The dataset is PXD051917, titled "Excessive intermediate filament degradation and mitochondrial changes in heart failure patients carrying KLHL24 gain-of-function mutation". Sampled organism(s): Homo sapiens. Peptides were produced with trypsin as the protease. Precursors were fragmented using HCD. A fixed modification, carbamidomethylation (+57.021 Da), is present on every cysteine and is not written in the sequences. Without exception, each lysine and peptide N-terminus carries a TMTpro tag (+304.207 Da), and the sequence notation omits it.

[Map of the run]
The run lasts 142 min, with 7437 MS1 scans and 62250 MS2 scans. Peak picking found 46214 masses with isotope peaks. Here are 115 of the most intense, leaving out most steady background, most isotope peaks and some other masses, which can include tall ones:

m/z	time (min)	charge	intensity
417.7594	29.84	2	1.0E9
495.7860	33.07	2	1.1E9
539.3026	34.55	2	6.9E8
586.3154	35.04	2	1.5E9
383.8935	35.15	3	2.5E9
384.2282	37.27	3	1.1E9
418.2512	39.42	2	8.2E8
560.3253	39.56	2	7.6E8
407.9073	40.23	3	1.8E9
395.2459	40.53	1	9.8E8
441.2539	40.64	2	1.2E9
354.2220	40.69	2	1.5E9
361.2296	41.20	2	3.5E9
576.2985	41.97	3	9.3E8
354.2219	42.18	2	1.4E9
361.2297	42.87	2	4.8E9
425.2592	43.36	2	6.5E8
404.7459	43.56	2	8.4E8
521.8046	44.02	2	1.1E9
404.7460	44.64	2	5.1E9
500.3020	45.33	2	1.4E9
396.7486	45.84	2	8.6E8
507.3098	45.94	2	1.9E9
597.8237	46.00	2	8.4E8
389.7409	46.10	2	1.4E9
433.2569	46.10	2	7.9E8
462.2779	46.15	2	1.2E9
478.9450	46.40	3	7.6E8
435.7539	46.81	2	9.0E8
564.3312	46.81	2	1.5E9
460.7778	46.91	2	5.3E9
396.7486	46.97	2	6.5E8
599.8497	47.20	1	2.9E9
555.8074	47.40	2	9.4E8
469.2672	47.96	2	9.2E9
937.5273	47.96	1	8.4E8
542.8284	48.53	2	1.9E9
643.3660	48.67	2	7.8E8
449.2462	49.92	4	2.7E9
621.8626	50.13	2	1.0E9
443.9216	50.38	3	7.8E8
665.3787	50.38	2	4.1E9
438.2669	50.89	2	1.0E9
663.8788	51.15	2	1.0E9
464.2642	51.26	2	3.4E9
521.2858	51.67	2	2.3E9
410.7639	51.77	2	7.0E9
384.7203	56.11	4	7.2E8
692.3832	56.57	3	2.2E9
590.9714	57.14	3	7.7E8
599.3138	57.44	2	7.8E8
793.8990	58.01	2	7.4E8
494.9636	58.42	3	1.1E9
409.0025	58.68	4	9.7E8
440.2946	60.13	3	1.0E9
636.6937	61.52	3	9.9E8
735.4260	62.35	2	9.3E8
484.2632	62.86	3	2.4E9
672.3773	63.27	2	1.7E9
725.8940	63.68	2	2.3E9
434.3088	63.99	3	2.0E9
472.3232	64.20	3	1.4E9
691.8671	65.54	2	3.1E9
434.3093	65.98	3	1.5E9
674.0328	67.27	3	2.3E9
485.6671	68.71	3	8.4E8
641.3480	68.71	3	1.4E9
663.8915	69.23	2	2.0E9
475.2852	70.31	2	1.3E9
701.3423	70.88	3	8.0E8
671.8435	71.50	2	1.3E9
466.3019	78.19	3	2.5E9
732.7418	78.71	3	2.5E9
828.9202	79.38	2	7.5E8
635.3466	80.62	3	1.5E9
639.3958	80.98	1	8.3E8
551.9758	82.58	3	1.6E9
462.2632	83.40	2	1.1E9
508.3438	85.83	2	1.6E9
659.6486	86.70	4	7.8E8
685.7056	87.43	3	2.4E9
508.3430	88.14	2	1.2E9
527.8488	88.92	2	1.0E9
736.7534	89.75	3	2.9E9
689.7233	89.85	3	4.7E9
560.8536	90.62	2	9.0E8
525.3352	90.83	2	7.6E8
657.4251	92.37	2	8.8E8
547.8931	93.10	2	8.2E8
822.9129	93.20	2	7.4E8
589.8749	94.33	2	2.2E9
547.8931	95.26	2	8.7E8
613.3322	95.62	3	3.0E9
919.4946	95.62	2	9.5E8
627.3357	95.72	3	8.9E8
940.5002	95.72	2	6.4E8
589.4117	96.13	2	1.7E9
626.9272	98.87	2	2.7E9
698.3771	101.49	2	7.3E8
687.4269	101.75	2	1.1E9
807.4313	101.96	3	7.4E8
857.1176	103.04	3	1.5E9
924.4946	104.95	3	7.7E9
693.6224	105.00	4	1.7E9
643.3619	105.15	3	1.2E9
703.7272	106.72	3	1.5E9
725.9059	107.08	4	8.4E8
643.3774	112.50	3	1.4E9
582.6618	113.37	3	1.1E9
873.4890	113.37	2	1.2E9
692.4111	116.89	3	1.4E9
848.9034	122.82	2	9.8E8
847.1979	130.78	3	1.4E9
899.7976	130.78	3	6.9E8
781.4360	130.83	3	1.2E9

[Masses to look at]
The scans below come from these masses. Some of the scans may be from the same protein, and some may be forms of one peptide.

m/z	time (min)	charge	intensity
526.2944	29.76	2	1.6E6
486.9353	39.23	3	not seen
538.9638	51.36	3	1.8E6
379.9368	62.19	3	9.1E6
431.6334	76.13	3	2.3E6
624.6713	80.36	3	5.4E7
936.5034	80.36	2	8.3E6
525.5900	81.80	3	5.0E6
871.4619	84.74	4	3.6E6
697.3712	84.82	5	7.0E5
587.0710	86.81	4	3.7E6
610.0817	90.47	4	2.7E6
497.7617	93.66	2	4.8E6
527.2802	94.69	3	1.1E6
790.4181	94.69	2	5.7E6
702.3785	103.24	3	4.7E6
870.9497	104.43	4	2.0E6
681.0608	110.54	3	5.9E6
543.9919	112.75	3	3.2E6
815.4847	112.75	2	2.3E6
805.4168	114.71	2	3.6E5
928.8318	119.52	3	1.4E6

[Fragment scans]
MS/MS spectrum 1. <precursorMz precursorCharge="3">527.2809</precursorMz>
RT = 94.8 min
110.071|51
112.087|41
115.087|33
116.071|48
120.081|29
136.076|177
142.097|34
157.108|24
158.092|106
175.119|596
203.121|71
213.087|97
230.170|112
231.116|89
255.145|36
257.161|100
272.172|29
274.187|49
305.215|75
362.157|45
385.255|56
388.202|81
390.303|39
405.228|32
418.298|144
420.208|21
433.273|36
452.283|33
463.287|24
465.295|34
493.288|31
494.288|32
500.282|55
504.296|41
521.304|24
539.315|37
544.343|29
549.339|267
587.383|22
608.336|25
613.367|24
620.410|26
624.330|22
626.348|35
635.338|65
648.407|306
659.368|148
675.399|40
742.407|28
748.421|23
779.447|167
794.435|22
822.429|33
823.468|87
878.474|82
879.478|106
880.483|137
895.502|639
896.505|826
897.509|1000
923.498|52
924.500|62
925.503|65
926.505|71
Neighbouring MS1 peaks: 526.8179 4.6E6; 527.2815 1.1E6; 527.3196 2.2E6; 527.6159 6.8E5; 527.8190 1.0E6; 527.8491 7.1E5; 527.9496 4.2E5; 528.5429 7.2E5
Ranking: {"FSSPDEIDLPR": "99%"}
Protein: Transport and Golgi organization protein 1 homolog (MIA3, Q5JRA6)
Identified fragments:
* 112.087 = imm. R-NH3
* 120.081 = imm. F
* 157.108 = y1-H2O
* 158.092 = y1-NH3
* 175.119 = y1
* 255.145 = y2-NH3
* 272.172 = y2
* 305.215 = intact tag
* 385.255 = y3
* 452.283 = b1
* 500.282 = y4
* 521.304 = b2-H2O
* 539.315 = b2
* 608.336 = b3-H2O
* 613.367 = y5
* 626.348 = b3
* 742.407 = y6

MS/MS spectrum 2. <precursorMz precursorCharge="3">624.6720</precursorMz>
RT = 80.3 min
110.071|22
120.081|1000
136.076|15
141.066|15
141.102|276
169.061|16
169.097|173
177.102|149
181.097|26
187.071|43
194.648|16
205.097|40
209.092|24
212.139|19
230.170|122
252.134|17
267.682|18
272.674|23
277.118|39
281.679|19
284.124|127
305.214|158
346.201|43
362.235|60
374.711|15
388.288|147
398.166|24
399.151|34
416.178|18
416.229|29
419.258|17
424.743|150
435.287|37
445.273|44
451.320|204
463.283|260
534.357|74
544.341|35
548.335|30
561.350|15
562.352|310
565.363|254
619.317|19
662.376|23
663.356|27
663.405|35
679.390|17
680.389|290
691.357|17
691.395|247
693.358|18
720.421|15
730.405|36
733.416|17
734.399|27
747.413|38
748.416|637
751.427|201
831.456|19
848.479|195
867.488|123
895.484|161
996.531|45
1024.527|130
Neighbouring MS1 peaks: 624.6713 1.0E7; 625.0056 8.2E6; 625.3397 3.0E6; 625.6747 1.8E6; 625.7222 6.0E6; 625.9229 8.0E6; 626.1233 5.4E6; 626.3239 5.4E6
Ranking: {"GTVEGFEPADNK": "99%"}
Protein: Signal recognition particle 14 kDa protein (SRP14, P37108)
Identified fragments:
* 120.081 = imm. F
* 141.102 = internal PA-CO
* 169.061 = internal EG-H2O
* 169.097 = internal PA
* 177.102 = internal GF-CO
* 187.071 = internal EG
* 205.097 = internal GF
* 277.118 = internal FE
* 284.124 = internal PAD
* 305.214 = intact tag
* 362.235 = b1
* 398.166 = internal PADN
* 416.229 = y5-NH3 2+
* 424.743 = y5 2+
* 435.287 = a2
* 445.273 = b2-H2O
* 451.320 = y1
* 463.283 = b2
* 534.357 = a3
* 544.341 = b3-H2O
* 548.335 = y2-NH3
* 562.352 = b3
* 565.363 = y2
* 662.376 = y3-H2O
* 680.389 = y3
* 691.395 = b4
* 720.421 = a5
* 730.405 = b5-H2O
* 733.416 = y4-H2O
* 734.399 = y4-NH3
* 748.416 = b5
* 751.427 = y4
* 831.456 = y5-NH3
* 848.479 = y5
* 867.488 = a6
* 895.484 = b6
* 996.531 = a7
* 1024.527 = b7

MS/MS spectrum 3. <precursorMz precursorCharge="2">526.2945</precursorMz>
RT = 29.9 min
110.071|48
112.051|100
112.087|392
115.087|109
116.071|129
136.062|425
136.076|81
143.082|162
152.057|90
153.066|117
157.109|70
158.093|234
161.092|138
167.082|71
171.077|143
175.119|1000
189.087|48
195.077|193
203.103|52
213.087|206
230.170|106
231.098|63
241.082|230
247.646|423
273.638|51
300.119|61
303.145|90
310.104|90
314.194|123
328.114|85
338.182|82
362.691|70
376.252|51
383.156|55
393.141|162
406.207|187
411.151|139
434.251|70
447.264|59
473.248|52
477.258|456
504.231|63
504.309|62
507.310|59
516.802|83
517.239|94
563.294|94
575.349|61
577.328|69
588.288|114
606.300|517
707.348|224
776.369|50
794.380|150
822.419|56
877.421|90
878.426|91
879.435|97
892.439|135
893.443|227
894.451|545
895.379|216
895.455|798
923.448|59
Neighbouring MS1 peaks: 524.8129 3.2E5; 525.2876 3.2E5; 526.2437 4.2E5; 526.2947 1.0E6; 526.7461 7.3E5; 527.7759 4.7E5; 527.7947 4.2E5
Ranking: {"AQAAGSSR": "95%"}
Protein: A disintegrin and metalloproteinase with thrombospondin motifs 19 (ADAMTS19, Q8TE59)
Identified fragments:
* 112.087 = imm. R-NH3
* 157.109 = y1-H2O
* 158.093 = y1-NH3
* 175.119 = y1
* 376.252 = b1
* 406.207 = y4
* 504.309 = b2
* 575.349 = b3

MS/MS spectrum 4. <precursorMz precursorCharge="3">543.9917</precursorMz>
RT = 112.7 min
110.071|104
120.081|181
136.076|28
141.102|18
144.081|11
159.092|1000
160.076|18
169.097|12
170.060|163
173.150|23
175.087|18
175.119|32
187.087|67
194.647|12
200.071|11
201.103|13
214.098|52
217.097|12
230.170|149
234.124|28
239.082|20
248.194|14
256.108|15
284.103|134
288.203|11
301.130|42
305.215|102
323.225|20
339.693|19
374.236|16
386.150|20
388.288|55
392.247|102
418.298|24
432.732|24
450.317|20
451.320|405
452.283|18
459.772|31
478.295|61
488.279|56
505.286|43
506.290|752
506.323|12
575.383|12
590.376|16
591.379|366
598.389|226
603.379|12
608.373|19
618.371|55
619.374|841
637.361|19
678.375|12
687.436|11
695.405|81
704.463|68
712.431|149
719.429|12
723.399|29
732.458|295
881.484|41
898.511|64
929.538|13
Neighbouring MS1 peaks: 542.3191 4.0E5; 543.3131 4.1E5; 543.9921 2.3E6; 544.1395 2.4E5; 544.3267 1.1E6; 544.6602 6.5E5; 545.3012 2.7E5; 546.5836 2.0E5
Ranking: {"SNLIWNFK": "99%"}
Protein: DnaJ homolog subfamily C member 13 (DNAJC13, O75165)
Identified fragments:
* 120.081 = imm. F
* 159.092 = imm. W
* 301.130 = internal WN
* 305.215 = intact tag
* 392.247 = b1
* 451.320 = y1
* 478.295 = a2
* 488.279 = b2-H2O
* 506.290 = b2
* 591.379 = a3
* 598.389 = y2
* 619.374 = b3
* 695.405 = y3-NH3
* 704.463 = a4
* 712.431 = y3
* 732.458 = b4
* 881.484 = y4-NH3
* 898.511 = y4

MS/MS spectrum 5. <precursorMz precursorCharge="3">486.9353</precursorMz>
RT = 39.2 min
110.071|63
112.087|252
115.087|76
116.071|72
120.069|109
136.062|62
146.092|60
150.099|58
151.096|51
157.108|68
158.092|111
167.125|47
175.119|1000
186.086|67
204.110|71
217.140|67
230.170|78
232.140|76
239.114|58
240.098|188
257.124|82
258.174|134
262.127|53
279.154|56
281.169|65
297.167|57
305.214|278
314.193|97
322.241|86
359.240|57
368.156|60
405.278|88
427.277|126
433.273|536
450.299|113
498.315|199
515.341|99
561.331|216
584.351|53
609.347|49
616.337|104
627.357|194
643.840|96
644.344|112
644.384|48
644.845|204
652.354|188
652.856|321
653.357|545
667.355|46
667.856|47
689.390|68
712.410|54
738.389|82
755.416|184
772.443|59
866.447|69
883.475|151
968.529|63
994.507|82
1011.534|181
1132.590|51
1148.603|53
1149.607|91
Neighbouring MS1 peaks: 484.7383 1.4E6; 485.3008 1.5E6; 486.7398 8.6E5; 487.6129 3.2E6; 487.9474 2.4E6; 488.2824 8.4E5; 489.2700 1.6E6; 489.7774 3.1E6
Ranking: not identified

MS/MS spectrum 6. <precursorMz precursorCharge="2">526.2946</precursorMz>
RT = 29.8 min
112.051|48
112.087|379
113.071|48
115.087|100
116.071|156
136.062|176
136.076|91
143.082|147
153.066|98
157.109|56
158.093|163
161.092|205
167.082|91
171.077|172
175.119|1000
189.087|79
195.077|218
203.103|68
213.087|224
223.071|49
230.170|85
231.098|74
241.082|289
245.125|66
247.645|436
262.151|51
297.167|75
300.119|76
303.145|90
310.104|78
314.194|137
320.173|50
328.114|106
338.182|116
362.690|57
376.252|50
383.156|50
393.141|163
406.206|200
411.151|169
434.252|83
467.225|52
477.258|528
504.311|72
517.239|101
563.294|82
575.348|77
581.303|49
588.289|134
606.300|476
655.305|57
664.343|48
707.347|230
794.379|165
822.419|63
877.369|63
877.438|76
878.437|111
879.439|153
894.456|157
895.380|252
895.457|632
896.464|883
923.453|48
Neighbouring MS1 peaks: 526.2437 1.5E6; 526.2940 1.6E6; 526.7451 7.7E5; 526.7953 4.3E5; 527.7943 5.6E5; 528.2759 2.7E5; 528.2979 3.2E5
Same precursor as scan 3 and at about the same time. Shared peaks include scan 3's b1, b2, b3, y1 and y4.
Ranking: {"AQAAGSSR": "99%"}
Protein: A disintegrin and metalloproteinase with thrombospondin motifs 19 (ADAMTS19, Q8TE59)
Identified fragments:
* 112.087 = imm. R-NH3
* 157.109 = y1-H2O
* 158.093 = y1-NH3
* 175.119 = y1
* 245.125 = y2-NH3
* 262.151 = y2
* 376.252 = b1
* 406.206 = y4
* 504.311 = b2
* 575.348 = b3

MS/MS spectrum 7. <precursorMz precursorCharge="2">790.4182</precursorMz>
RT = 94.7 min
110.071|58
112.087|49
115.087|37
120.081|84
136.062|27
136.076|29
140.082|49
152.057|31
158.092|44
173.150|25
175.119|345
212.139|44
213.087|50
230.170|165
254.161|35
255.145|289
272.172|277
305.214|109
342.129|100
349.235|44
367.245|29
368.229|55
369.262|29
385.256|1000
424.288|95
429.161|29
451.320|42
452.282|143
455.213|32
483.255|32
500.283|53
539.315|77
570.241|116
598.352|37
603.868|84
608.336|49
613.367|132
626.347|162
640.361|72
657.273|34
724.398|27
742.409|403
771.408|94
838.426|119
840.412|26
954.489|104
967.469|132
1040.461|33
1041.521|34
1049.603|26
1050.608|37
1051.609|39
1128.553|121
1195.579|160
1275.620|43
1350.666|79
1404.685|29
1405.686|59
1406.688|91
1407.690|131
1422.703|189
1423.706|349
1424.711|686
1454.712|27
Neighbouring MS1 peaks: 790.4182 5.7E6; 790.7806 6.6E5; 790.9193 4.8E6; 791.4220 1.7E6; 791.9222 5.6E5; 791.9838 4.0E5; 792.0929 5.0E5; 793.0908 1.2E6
The same neutral mass as scan 1, in a different charge state and at about the same time. Recurring here: that scan's b2, b3, y1, y2, y3, y4, y5 and y6.
Ranking: {"FSSPDEIDLPR": "99%"}
Protein: Transport and Golgi organization protein 1 homolog (MIA3, Q5JRA6)
Identified fragments:
* 112.087 = imm. R-NH3
* 120.081 = imm. F
* 158.092 = y1-NH3
* 175.119 = y1
* 213.087 = internal PD
* 254.161 = y2-H2O
* 255.145 = y2-NH3
* 272.172 = y2
* 305.214 = intact tag
* 342.129 = internal PDE
* 367.245 = y3-H2O
* 368.229 = y3-NH3
* 385.256 = y3
* 424.288 = a1
* 429.161 = internal SPDE
* 452.282 = b1
* 455.213 = internal PDEI
* 483.255 = y4-NH3
* 500.283 = y4
* 539.315 = b2
* 570.241 = internal PDEID
* 598.352 = a3
* 608.336 = b3-H2O
* 613.367 = y5
* 626.347 = b3
* 724.398 = y6-H2O
* 742.409 = y6
* 838.426 = b5
* 840.412 = y7-NH3
* 954.489 = y8
* 967.469 = b6
* 1041.521 = y9
* 1128.553 = y10
* 1195.579 = b8

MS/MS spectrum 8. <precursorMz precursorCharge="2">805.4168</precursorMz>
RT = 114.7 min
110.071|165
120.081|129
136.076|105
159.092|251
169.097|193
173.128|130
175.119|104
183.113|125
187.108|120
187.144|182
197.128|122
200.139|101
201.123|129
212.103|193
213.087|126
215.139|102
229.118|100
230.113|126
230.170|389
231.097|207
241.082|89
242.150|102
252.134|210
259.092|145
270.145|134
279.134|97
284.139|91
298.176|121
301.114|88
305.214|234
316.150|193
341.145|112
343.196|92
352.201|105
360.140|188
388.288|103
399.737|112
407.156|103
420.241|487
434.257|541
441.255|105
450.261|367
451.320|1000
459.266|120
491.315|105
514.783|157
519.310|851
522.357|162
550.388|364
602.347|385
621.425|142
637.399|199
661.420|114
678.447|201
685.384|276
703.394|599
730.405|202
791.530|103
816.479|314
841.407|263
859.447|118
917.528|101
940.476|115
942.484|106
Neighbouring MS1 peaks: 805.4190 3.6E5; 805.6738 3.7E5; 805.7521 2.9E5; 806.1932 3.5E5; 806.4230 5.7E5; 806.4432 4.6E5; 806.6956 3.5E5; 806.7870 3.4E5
Ranking: not identified
Several fragments fit a peptide of similar m/z: EPATITEEAVSIDVTQGDPATLQVK/4 at m/z 805.94, with y1 451.320, y2 550.388, b3 602.347, y3 678.447, b4 703.394, y4 791.530, b5 816.479, b6 917.528

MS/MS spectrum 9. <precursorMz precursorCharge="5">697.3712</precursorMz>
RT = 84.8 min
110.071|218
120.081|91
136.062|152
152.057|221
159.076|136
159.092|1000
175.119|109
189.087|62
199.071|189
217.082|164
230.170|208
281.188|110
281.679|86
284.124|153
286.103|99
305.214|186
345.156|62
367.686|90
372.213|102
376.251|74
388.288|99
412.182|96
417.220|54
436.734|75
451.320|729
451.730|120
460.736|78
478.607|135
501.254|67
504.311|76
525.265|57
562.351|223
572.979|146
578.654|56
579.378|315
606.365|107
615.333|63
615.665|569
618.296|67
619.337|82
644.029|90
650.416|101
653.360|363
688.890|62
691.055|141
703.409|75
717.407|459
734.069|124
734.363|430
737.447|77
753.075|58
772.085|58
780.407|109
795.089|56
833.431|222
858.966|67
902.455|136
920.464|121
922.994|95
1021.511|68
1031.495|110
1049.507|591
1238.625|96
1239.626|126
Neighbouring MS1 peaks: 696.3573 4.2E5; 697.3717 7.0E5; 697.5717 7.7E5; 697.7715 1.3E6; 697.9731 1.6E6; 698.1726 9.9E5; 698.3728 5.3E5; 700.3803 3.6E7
Ranking: {"GMLHEEKPGEQILEGGSESESAQK": "99%"}
Protein: Transport and Golgi organization protein 1 homolog (MIA3, Q5JRA6)
Identified fragments:
* 110.071 = imm. H
* 159.076 = internal SA
* 189.087 = internal SE-CO
* 199.071 = internal SE-H2O
* 217.082 = internal SE
* 281.679 = y2-NH3 2+
* 284.124 = internal PGE
* 305.214 = intact tag
* 372.213 = b4 2+
* 412.182 = internal PGEQ
* 436.734 = b5 2+
* 451.320 = y1
* 478.607 = b7 3+
* 501.254 = b6 2+
* 525.265 = internal PGEQI
* 562.351 = y2-NH3
* 572.979 = b10 3+
* 579.378 = y2
* 606.365 = b3
* 615.665 = b11 3+
* 650.416 = y3
* 653.360 = b12 3+
* 691.055 = b13 3+
* 717.407 = b7 2+
* 734.069 = b14 3+
* 737.447 = y4
* 753.075 = b15 3+
* 772.085 = b16 3+
* 858.966 = b10 2+
* 922.994 = b11 2+

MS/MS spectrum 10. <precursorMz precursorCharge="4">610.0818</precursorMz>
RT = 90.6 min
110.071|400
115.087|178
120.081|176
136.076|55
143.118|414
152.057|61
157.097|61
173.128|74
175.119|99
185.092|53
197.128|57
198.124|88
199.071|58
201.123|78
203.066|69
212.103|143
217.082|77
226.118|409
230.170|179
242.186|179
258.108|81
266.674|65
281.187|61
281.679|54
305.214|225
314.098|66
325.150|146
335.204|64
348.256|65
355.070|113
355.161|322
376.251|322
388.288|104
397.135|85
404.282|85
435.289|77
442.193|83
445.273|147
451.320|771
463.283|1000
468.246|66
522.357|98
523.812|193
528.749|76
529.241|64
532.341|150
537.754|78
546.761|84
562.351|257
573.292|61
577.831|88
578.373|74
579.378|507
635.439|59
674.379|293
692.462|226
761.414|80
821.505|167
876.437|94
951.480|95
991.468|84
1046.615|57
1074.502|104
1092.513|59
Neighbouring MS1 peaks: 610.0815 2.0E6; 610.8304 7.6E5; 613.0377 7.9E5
Ranking: {"ASPNSDDTVLSPQELQK": "99%"}
Protein: Armadillo repeat-containing X-linked protein 3 (ARMCX3, Q9UH62)
Identified fragments:
* 157.097 = internal SP-CO
* 173.128 = internal TV-CO
* 185.092 = internal SP
* 198.124 = internal PQ-CO
* 199.071 = internal DT-H2O
* 201.123 = internal TV
* 203.066 = internal SD
* 212.103 = internal PN
* 217.082 = internal DT
* 226.118 = internal PQ
* 258.108 = internal QE
* 281.679 = y2-NH3 2+
* 305.214 = intact tag
* 348.256 = a1
* 355.161 = internal PQE
* 376.251 = b1
* 435.289 = a2
* 442.193 = internal SPQE
* 445.273 = b2-H2O
* 451.320 = y1
* 463.283 = b2
* 468.246 = internal PQEL
* 523.812 = y6 2+
* 532.341 = a3
* 562.351 = y2-NH3
* 579.378 = y2
* 674.379 = b4
* 692.462 = y3
* 761.414 = b5
* 821.505 = y4
* 876.437 = b6
* 991.468 = b7
* 1046.615 = y6
* 1074.502 = b8-H2O
* 1092.513 = b8

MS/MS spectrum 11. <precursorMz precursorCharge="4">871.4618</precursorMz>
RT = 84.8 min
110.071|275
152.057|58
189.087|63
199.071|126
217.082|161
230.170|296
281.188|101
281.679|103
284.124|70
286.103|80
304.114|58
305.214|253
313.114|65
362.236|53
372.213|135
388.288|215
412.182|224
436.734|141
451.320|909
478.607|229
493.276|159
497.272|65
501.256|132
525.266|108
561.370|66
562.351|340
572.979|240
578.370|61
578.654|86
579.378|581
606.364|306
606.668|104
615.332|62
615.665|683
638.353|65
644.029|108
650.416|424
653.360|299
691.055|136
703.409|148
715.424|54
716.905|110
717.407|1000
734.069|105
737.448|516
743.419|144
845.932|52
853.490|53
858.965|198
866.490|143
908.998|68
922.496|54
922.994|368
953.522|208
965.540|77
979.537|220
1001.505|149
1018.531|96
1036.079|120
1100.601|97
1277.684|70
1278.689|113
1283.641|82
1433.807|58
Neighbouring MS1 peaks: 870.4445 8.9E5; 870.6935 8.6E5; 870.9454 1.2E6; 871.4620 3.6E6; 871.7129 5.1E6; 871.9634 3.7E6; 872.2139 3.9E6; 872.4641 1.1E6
Same neutral mass as scan 9, at another charge and at about the same time. Recurring here: scan 9's b11 3+, b12 3+, b13 3+, b14 3+, y1, y2, y3 and y4.
Ranking: {"GMLHEEKPGEQILEGGSESESAQK": "99%"}
Protein: Transport and Golgi organization protein 1 homolog (MIA3, Q5JRA6)
Identified fragments:
* 110.071 = imm. H
* 189.087 = internal SE-CO
* 199.071 = internal SE-H2O
* 217.082 = internal SE
* 281.679 = y2-NH3 2+
* 284.124 = internal PGE
* 286.103 = internal SES-H2O
* 304.114 = internal SES
* 305.214 = intact tag
* 362.236 = b1
* 372.213 = b4 2+
* 412.182 = internal PGEQ
* 436.734 = b5 2+
* 451.320 = y1
* 478.607 = b7 3+
* 493.276 = b2
* 501.256 = b6 2+
* 525.266 = internal PGEQI
* 561.370 = y2-H2O
* 562.351 = y2-NH3
* 572.979 = b10 3+
* 578.370 = a3
* 579.378 = y2
* 606.364 = b3
* 615.665 = b11 3+
* 638.353 = internal PGEQIL
* 650.416 = y3
* 653.360 = b12 3+
* 691.055 = b13 3+
* 715.424 = a4
* 717.407 = b7 2+
* 734.069 = b14 3+
* 737.448 = y4
* 743.419 = b4
* 858.965 = b10 2+
* 866.490 = y5
* 922.994 = b11 2+
* 953.522 = y6
* 979.537 = b12 2+
* 1001.505 = b6
* 1036.079 = b13 2+
* 1100.601 = b14 2+
* 1283.641 = y10
* 1433.807 = b7

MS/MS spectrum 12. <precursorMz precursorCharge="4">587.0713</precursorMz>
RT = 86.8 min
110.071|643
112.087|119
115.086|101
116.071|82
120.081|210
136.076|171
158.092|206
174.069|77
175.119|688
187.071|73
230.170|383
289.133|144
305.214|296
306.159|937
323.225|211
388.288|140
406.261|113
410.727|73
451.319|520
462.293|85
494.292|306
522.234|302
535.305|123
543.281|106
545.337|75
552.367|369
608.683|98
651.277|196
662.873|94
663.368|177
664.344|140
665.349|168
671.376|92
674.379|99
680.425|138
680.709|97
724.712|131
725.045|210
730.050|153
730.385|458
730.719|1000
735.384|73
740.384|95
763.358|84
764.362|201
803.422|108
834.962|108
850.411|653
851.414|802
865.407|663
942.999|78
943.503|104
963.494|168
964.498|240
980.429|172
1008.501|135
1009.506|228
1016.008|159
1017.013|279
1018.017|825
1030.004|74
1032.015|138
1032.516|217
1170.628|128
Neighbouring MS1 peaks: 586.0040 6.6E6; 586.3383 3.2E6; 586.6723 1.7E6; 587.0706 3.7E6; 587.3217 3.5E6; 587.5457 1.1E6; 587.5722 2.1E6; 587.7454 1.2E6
Ranking: {"TREELKDTLESEMR": "99%"}
Protein: DnaJ homolog subfamily C member 13 (DNAJC13, O75165)
Identified fragments:
* 112.087 = imm. R-NH3
* 158.092 = y1-NH3
* 175.119 = y1
* 289.133 = y2-NH3
* 305.214 = intact tag
* 306.159 = y2
* 406.261 = b1
* 410.727 = b4 2+
* 494.292 = b7 3+
* 522.234 = y4
* 545.337 = b2-NH3
* 608.683 = b10 3+
* 651.277 = y5
* 674.379 = b3-NH3
* 680.709 = b12 3+
* 764.362 = y6
* 803.422 = b4-NH3
* 865.407 = y7
* 980.429 = y8
Looks chimeric with: TEEADLLQTK/3 at m/z 586.00, with y1 451.319, b2 535.305, y2 552.367, b3 664.344, y3 680.425, b4 735.384, b5 850.411, b6 963.494

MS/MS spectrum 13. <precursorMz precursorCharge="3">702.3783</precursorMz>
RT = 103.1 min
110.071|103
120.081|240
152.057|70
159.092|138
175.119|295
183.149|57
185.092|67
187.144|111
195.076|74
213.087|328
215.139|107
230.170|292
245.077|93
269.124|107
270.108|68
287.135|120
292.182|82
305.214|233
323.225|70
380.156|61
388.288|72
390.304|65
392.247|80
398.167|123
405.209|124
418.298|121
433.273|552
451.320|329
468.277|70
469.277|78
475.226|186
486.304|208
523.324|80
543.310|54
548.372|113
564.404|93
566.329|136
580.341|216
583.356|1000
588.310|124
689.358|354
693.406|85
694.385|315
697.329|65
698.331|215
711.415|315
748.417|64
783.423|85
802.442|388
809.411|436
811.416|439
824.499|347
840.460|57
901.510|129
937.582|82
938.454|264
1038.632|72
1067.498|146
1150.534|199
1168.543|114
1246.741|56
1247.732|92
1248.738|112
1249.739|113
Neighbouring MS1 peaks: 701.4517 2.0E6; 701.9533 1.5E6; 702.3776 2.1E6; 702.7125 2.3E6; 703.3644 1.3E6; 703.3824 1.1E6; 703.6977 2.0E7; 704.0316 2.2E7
Ranking: {"QFNDEETLLQPPLTR": "99%"}
Protein: Syntaxin-17 (STX17, P56962)
Identified fragments:
* 120.081 = imm. F
* 175.119 = y1
* 187.144 = internal TL-CO
* 215.139 = internal TL
* 245.077 = internal DE
* 292.182 = y5 2+
* 305.214 = intact tag
* 433.273 = b1
* 469.277 = y4-NH3
* 486.304 = y4
* 566.329 = y5-NH3
* 580.341 = b2
* 583.356 = y5
* 693.406 = y6-H2O
* 694.385 = b3
* 711.415 = y6
* 809.411 = b4
* 824.499 = y7
* 937.582 = y8
* 938.454 = b5
* 1038.632 = y9
* 1067.498 = b6
* 1150.534 = b7-H2O
* 1168.543 = b7

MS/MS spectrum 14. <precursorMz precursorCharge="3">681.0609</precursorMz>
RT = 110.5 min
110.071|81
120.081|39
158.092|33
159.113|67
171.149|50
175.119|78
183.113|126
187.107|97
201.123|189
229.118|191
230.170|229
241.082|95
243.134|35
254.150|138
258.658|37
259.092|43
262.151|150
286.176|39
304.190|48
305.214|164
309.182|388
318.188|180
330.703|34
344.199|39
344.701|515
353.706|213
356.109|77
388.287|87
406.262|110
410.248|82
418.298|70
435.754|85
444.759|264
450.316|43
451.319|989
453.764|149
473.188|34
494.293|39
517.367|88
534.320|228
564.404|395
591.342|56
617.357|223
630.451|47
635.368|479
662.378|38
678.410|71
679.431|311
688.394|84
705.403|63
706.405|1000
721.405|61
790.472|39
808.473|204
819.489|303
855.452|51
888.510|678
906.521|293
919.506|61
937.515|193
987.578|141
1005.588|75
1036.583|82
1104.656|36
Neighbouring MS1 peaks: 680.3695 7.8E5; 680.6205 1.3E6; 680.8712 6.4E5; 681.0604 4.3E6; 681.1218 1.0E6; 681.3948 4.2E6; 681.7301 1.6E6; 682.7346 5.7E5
Ranking: {"TQTAISVVEEDLK": "99%"}
Protein: Transport and Golgi organization protein 1 homolog (MIA3, Q5JRA6)
Identified fragments:
* 159.113 = internal SV-CO
* 183.113 = internal IS-H2O
* 187.107 = internal SV
* 201.123 = internal IS
* 229.118 = internal VE
* 241.082 = internal EE-H2O
* 259.092 = internal EE
* 286.176 = internal TAI
* 305.214 = intact tag
* 406.262 = b1
* 451.319 = y1
* 473.188 = internal VEED
* 534.320 = b2
* 564.404 = y2
* 617.357 = b3-H2O
* 635.368 = b3
* 678.410 = a4
* 679.431 = y3
* 688.394 = b4-H2O
* 706.405 = b4
* 808.473 = y4
* 819.489 = b5
* 888.510 = b6-H2O
* 906.521 = b6
* 919.506 = y5-H2O
* 937.515 = y5
* 987.578 = b7-H2O
* 1005.588 = b7
* 1036.583 = y6
* 1104.656 = b8

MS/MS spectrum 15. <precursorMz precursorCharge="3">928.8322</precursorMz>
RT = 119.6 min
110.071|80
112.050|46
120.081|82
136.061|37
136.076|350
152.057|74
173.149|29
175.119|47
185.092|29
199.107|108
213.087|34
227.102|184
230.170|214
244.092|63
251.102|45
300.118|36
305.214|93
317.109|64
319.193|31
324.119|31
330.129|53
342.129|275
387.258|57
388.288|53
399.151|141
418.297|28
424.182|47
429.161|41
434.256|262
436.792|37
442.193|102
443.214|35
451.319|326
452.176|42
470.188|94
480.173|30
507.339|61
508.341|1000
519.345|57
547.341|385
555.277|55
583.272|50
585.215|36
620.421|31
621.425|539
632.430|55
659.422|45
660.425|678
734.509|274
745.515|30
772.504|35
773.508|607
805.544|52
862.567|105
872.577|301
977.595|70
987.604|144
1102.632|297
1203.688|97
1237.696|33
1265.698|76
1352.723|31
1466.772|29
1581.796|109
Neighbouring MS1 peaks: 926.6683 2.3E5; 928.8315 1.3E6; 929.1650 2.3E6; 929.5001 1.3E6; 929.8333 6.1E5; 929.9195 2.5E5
Ranking: {"EIILVDDYSNDPEDGALLGK": "99%"}
Protein: Polypeptide N-acetylgalactosaminyltransferase 2 (GALNT2, Q10471)
Identified fragments:
* 136.076 = imm. Y
* 185.092 = internal DP-CO
* 199.107 = internal PE-CO
* 213.087 = internal DP
* 227.102 = internal PE
* 244.092 = internal DGA
* 251.102 = internal YS
* 305.214 = intact tag
* 317.109 = internal SND
* 324.119 = internal DPE-H2O
* 330.129 = internal VDD
* 342.129 = internal DPE
* 399.151 = internal PEDG
* 434.256 = b1
* 443.214 = internal LVDD
* 451.319 = y1
* 470.188 = internal PEDGA
* 480.173 = internal DYSN
* 508.341 = y2
* 519.345 = a2
* 547.341 = b2
* 583.272 = internal PEDGAL
* 621.425 = y3
* 632.430 = a3
* 660.425 = b3
* 734.509 = y4
* 745.515 = a4
* 773.508 = b4
* 805.544 = y5
* 862.567 = y6
* 872.577 = b5
* 977.595 = y7
* 987.604 = b6
* 1102.632 = b7
* 1203.688 = y9
* 1237.696 = a8
* 1265.698 = b8
* 1352.723 = b9
* 1466.772 = b10
* 1581.796 = b11

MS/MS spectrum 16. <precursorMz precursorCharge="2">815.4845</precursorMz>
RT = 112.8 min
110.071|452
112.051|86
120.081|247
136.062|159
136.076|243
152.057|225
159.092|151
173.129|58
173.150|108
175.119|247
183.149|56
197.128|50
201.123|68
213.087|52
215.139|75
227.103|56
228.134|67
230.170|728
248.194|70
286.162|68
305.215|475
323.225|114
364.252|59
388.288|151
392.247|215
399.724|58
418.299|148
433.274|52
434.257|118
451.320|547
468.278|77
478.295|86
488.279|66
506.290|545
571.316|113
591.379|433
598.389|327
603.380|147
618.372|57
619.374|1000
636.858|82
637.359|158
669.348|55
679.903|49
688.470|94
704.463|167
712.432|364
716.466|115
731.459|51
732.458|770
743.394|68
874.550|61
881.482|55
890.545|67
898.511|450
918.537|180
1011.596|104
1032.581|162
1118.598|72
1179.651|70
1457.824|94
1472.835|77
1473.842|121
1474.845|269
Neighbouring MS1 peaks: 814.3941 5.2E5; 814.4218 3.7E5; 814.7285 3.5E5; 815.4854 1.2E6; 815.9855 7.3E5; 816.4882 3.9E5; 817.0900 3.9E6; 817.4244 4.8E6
The same neutral mass as scan 4, in a different charge state and at about the same time. Recurring here: scan 4's b1, b2, b3, b4, y1, y2, y3 and y4.
Ranking: {"SNLIWNFK": "99%"}
Protein: DnaJ homolog subfamily C member 13 (DNAJC13, O75165)
Identified fragments:
* 120.081 = imm. F
* 159.092 = imm. W
* 228.134 = internal NL
* 305.215 = intact tag
* 364.252 = a1
* 392.247 = b1
* 451.320 = y1
* 478.295 = a2
* 488.279 = b2-H2O
* 506.290 = b2
* 591.379 = a3
* 598.389 = y2
* 619.374 = b3
* 704.463 = a4
* 712.432 = y3
* 732.458 = b4
* 881.482 = y4-NH3
* 890.545 = a5
* 898.511 = y4
* 918.537 = b5
* 1011.596 = y5
* 1032.581 = b6
* 1179.651 = b7

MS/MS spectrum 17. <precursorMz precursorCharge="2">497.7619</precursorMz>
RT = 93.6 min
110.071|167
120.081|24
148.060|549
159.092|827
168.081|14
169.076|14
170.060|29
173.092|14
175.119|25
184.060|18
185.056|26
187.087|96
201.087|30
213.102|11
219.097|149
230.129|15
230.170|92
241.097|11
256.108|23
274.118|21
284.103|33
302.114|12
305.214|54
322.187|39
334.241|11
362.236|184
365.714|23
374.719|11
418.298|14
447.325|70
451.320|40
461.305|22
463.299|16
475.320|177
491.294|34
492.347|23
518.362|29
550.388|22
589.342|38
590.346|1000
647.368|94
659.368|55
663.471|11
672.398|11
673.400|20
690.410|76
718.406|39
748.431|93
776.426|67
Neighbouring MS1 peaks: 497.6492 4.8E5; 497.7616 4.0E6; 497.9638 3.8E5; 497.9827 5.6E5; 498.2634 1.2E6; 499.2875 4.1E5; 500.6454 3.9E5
Ranking: no reliable match

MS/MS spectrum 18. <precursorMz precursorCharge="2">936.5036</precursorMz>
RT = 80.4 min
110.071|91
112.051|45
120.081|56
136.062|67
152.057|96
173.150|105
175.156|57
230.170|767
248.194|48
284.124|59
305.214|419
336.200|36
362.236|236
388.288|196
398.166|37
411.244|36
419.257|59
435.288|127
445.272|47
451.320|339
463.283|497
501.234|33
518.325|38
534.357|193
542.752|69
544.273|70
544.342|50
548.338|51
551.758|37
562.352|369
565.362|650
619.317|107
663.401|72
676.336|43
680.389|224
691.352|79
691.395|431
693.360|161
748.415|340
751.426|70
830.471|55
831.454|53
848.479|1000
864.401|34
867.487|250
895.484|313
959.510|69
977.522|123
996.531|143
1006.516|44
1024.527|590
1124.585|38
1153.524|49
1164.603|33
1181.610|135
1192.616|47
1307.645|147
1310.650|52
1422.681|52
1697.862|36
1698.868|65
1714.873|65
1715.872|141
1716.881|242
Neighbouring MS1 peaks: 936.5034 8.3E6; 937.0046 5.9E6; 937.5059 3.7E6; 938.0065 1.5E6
Same neutral mass as scan 2, in a different charge state and at about the same time. Recurring here: that scan's b5, b6, b7, y1, y2, y3, y4 and y5.
Ranking: {"GTVEGFEPADNK": "99%"}
Protein: Signal recognition particle 14 kDa protein (SRP14, P37108)
Identified fragments:
* 120.081 = imm. F
* 284.124 = internal PAD
* 305.214 = intact tag
* 362.236 = b1
* 398.166 = internal PADN
* 435.288 = a2
* 445.272 = b2-H2O
* 451.320 = y1
* 463.283 = b2
* 534.357 = a3
* 544.342 = b3-H2O
* 548.338 = y2-NH3
* 562.352 = b3
* 565.362 = y2
* 663.401 = a4
* 680.389 = y3
* 691.395 = b4
* 748.415 = b5
* 751.426 = y4
* 830.471 = y5-H2O
* 831.454 = y5-NH3
* 848.479 = y5
* 867.487 = a6
* 895.484 = b6
* 959.510 = y6-H2O
* 977.522 = y6
* 996.531 = a7
* 1006.516 = b7-H2O
* 1024.527 = b7
* 1124.585 = y7
* 1181.610 = y8
* 1192.616 = b9
* 1307.645 = b10
* 1310.650 = y9

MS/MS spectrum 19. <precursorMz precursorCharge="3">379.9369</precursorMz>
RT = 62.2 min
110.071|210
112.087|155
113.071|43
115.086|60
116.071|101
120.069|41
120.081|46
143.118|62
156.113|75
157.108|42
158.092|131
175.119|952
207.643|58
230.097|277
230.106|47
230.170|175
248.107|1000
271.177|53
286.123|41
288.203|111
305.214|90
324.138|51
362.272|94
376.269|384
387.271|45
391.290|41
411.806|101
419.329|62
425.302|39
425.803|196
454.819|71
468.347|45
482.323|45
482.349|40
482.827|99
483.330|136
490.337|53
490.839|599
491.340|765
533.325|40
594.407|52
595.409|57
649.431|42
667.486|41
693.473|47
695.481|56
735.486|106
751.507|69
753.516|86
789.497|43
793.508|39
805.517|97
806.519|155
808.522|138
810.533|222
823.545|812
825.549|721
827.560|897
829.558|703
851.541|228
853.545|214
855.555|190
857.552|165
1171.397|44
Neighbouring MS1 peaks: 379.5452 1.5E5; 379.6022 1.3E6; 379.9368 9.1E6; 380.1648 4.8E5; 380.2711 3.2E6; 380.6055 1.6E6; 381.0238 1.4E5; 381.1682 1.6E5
Ranking: unknown

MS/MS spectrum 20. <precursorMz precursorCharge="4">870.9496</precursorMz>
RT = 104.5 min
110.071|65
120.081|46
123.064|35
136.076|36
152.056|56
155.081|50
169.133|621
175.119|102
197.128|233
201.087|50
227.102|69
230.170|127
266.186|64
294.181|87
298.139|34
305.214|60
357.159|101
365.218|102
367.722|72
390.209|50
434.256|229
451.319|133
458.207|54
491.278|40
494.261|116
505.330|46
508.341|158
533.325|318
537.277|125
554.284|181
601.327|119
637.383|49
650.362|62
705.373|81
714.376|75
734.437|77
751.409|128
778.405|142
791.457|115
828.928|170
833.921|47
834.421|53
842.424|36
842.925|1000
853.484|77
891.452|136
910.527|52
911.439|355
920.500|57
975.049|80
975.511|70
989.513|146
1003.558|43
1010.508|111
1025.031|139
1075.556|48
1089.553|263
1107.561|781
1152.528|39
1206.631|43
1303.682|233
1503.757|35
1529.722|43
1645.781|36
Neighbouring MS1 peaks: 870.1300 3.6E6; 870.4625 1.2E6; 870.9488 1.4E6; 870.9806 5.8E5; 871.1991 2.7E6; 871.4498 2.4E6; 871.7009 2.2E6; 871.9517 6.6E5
Ranking: {"EVPGSEAARPEQEPPVAEPVPVCTIFSQR": "99%"}
Protein: Trafficking protein particle complex subunit 12 (TRAPPC12, Q8WVT3)
Identified fragments:
* 120.081 = imm. F
* 155.081 = internal PG
* 169.133 = internal VP-CO
* 175.119 = y1
* 197.128 = internal VP
* 201.087 = internal EA
* 227.102 = internal PE
* 294.181 = internal PPV
* 298.139 = internal AEP
* 305.214 = intact tag
* 357.159 = internal PVC
* 365.218 = internal PPVA
* 390.209 = y3
* 434.256 = b1
* 458.207 = internal PVCT
* 494.261 = internal PPVAE
* 505.330 = a2
* 533.325 = b2
* 537.277 = y4
* 554.284 = y9 2+
* 601.327 = b9 2+
* 650.362 = y5
* 705.373 = b11-H2O 2+
* 714.376 = b11 2+
* 751.409 = y6
* 778.405 = b12 2+
* 833.921 = b13-H2O 2+
* 834.421 = b13-H2O 2+ 13C
* 842.925 = b13 2+
* 891.452 = b14 2+
* 911.439 = y7
* 989.513 = b16 2+
* 1010.508 = y8
* 1025.031 = b17 2+
* 1089.553 = b18 2+
* 1107.561 = y9
* 1206.631 = y10
* 1303.682 = y11
* 1503.757 = y13

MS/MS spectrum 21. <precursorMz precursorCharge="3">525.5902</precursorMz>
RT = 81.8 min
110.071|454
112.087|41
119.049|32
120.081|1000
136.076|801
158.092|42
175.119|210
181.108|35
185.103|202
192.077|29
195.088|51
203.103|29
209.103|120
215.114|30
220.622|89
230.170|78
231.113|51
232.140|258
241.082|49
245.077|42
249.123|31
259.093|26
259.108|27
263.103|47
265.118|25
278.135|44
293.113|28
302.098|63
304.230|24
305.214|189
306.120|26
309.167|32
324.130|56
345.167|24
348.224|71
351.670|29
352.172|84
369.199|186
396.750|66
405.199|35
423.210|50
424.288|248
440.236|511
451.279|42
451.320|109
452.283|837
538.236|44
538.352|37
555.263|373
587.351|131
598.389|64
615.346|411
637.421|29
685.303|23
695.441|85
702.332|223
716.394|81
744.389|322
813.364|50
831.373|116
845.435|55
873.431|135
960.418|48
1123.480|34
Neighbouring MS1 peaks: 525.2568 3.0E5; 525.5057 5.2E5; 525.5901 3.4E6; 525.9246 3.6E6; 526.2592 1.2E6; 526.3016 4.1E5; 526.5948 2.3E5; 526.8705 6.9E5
Ranking: {"FYEEFDAHGR": "99%"}
Protein: General transcription and DNA repair factor IIH helicase subunit XPD (ERCC2, P18074)
Identified fragments:
* 110.071 = imm. H
* 112.087 = imm. R-NH3
* 120.081 = imm. F
* 136.076 = imm. Y
* 158.092 = y1-NH3
* 175.119 = y1
* 181.108 = internal AH-CO
* 185.103 = y3 2+
* 195.088 = internal HG
* 209.103 = internal AH
* 215.114 = y2-NH3
* 220.622 = y4 2+
* 232.140 = y2
* 241.082 = internal EE-H2O
* 259.093 = internal EE
* 263.103 = internal FD
* 265.118 = internal YE-CO
* 278.135 = y5 2+
* 293.113 = internal YE
* 305.214 = intact tag
* 324.130 = internal DAH
* 351.670 = y6 2+
* 352.172 = y3-NH3
* 369.199 = y3
* 423.210 = y4-NH3
* 424.288 = a1
* 440.236 = y4
* 452.283 = b1
* 538.236 = y5-NH3
* 555.263 = y5
* 587.351 = a2
* 615.346 = b2
* 685.303 = y6-NH3
* 702.332 = y6
* 716.394 = a3
* 744.389 = b3
* 813.364 = y7-H2O
* 831.373 = y7
* 845.435 = a4
* 873.431 = b4
* 960.418 = y8
* 1123.480 = y9

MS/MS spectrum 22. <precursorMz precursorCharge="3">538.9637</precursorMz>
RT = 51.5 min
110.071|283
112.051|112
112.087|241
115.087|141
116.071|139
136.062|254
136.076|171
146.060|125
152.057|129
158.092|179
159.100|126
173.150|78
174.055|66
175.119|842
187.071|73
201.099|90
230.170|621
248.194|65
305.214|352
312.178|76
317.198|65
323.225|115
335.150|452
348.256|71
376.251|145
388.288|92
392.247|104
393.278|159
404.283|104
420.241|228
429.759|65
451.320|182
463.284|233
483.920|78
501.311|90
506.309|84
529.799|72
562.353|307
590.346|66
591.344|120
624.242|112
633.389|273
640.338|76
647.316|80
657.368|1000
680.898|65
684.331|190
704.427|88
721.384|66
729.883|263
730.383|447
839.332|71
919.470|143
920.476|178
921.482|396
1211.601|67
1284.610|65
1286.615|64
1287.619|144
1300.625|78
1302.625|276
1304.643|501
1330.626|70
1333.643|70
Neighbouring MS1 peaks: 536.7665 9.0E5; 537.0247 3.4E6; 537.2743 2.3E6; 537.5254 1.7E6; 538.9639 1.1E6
Ranking: {"VEGEKECR": "50%", "something unlisted": "50%"}
Protein: A disintegrin and metalloproteinase with thrombospondin motifs 19 (ADAMTS19, Q8TE59), if the peptide is right
Identified fragments:
* 112.087 = imm. R-NH3
* 158.092 = y1-NH3
* 175.119 = y1
* 305.214 = intact tag
* 335.150 = y2
* 404.283 = b1
* 562.353 = a3
* 590.346 = b3
* 1211.601 = y7

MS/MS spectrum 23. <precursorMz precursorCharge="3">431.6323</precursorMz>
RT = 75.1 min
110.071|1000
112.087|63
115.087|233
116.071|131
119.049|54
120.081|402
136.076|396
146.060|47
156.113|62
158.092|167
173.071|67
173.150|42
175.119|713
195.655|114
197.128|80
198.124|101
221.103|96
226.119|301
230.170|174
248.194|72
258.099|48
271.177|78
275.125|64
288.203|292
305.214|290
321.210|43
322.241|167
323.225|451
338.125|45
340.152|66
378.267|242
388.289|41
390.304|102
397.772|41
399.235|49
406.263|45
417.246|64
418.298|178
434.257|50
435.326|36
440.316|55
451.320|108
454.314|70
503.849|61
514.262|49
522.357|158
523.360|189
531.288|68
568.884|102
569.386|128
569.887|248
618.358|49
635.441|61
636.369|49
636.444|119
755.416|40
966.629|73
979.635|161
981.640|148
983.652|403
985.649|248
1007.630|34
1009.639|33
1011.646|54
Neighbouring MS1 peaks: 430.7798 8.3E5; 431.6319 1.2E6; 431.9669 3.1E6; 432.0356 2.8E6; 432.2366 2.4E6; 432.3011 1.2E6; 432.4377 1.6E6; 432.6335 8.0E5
Ranking: no confident match

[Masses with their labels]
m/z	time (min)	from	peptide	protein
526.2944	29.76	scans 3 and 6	AQAAGSSR	ADAMTS19
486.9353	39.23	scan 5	unknown	-
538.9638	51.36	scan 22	VEGEKECR (only a guess)	ADAMTS19, if the peptide is right
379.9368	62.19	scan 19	unknown	-
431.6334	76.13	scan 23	unknown	-
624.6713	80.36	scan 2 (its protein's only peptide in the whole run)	GTVEGFEPADNK	SRP14 (rests on one peptide)
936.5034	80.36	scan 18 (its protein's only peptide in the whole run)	GTVEGFEPADNK	SRP14 (rests on one peptide)
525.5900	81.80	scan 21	FYEEFDAHGR	ERCC2
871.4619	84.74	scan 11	GMLHEEKPGEQILEGGSESESAQK	MIA3
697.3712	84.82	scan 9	GMLHEEKPGEQILEGGSESESAQK	MIA3
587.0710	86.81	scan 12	TREELKDTLESEMR	DNAJC13
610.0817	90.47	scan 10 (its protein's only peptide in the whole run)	ASPNSDDTVLSPQELQK	ARMCX3 (rests on one peptide)
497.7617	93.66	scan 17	unknown	-
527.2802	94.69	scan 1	FSSPDEIDLPR	MIA3
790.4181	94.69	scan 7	FSSPDEIDLPR	MIA3
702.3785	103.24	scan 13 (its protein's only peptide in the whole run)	QFNDEETLLQPPLTR	STX17 (rests on one peptide)
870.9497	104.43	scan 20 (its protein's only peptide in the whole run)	EVPGSEAARPEQEPPVAEPVPVCTIFSQR	TRAPPC12 (rests on one peptide)
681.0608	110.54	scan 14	TQTAISVVEEDLK	MIA3
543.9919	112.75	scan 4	SNLIWNFK	DNAJC13
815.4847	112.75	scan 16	SNLIWNFK	DNAJC13
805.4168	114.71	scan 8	unknown	-
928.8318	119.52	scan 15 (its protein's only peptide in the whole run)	EIILVDDYSNDPEDGALLGK	GALNT2 (rests on one peptide)

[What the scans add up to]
- Scans 1, 7, 9, 11 and 14: 3 peptides of Transport and Golgi organization protein 1 homolog (MIA3, Q5JRA6). These scans cover residues 538-561, 632-642 and 1460-1472 of its 1907 residues.
- Scans 4, 12 and 16: 2 peptides of DnaJ homolog subfamily C member 13 (DNAJC13, O75165). These scans cover residues 772-793 of its 2243 residues.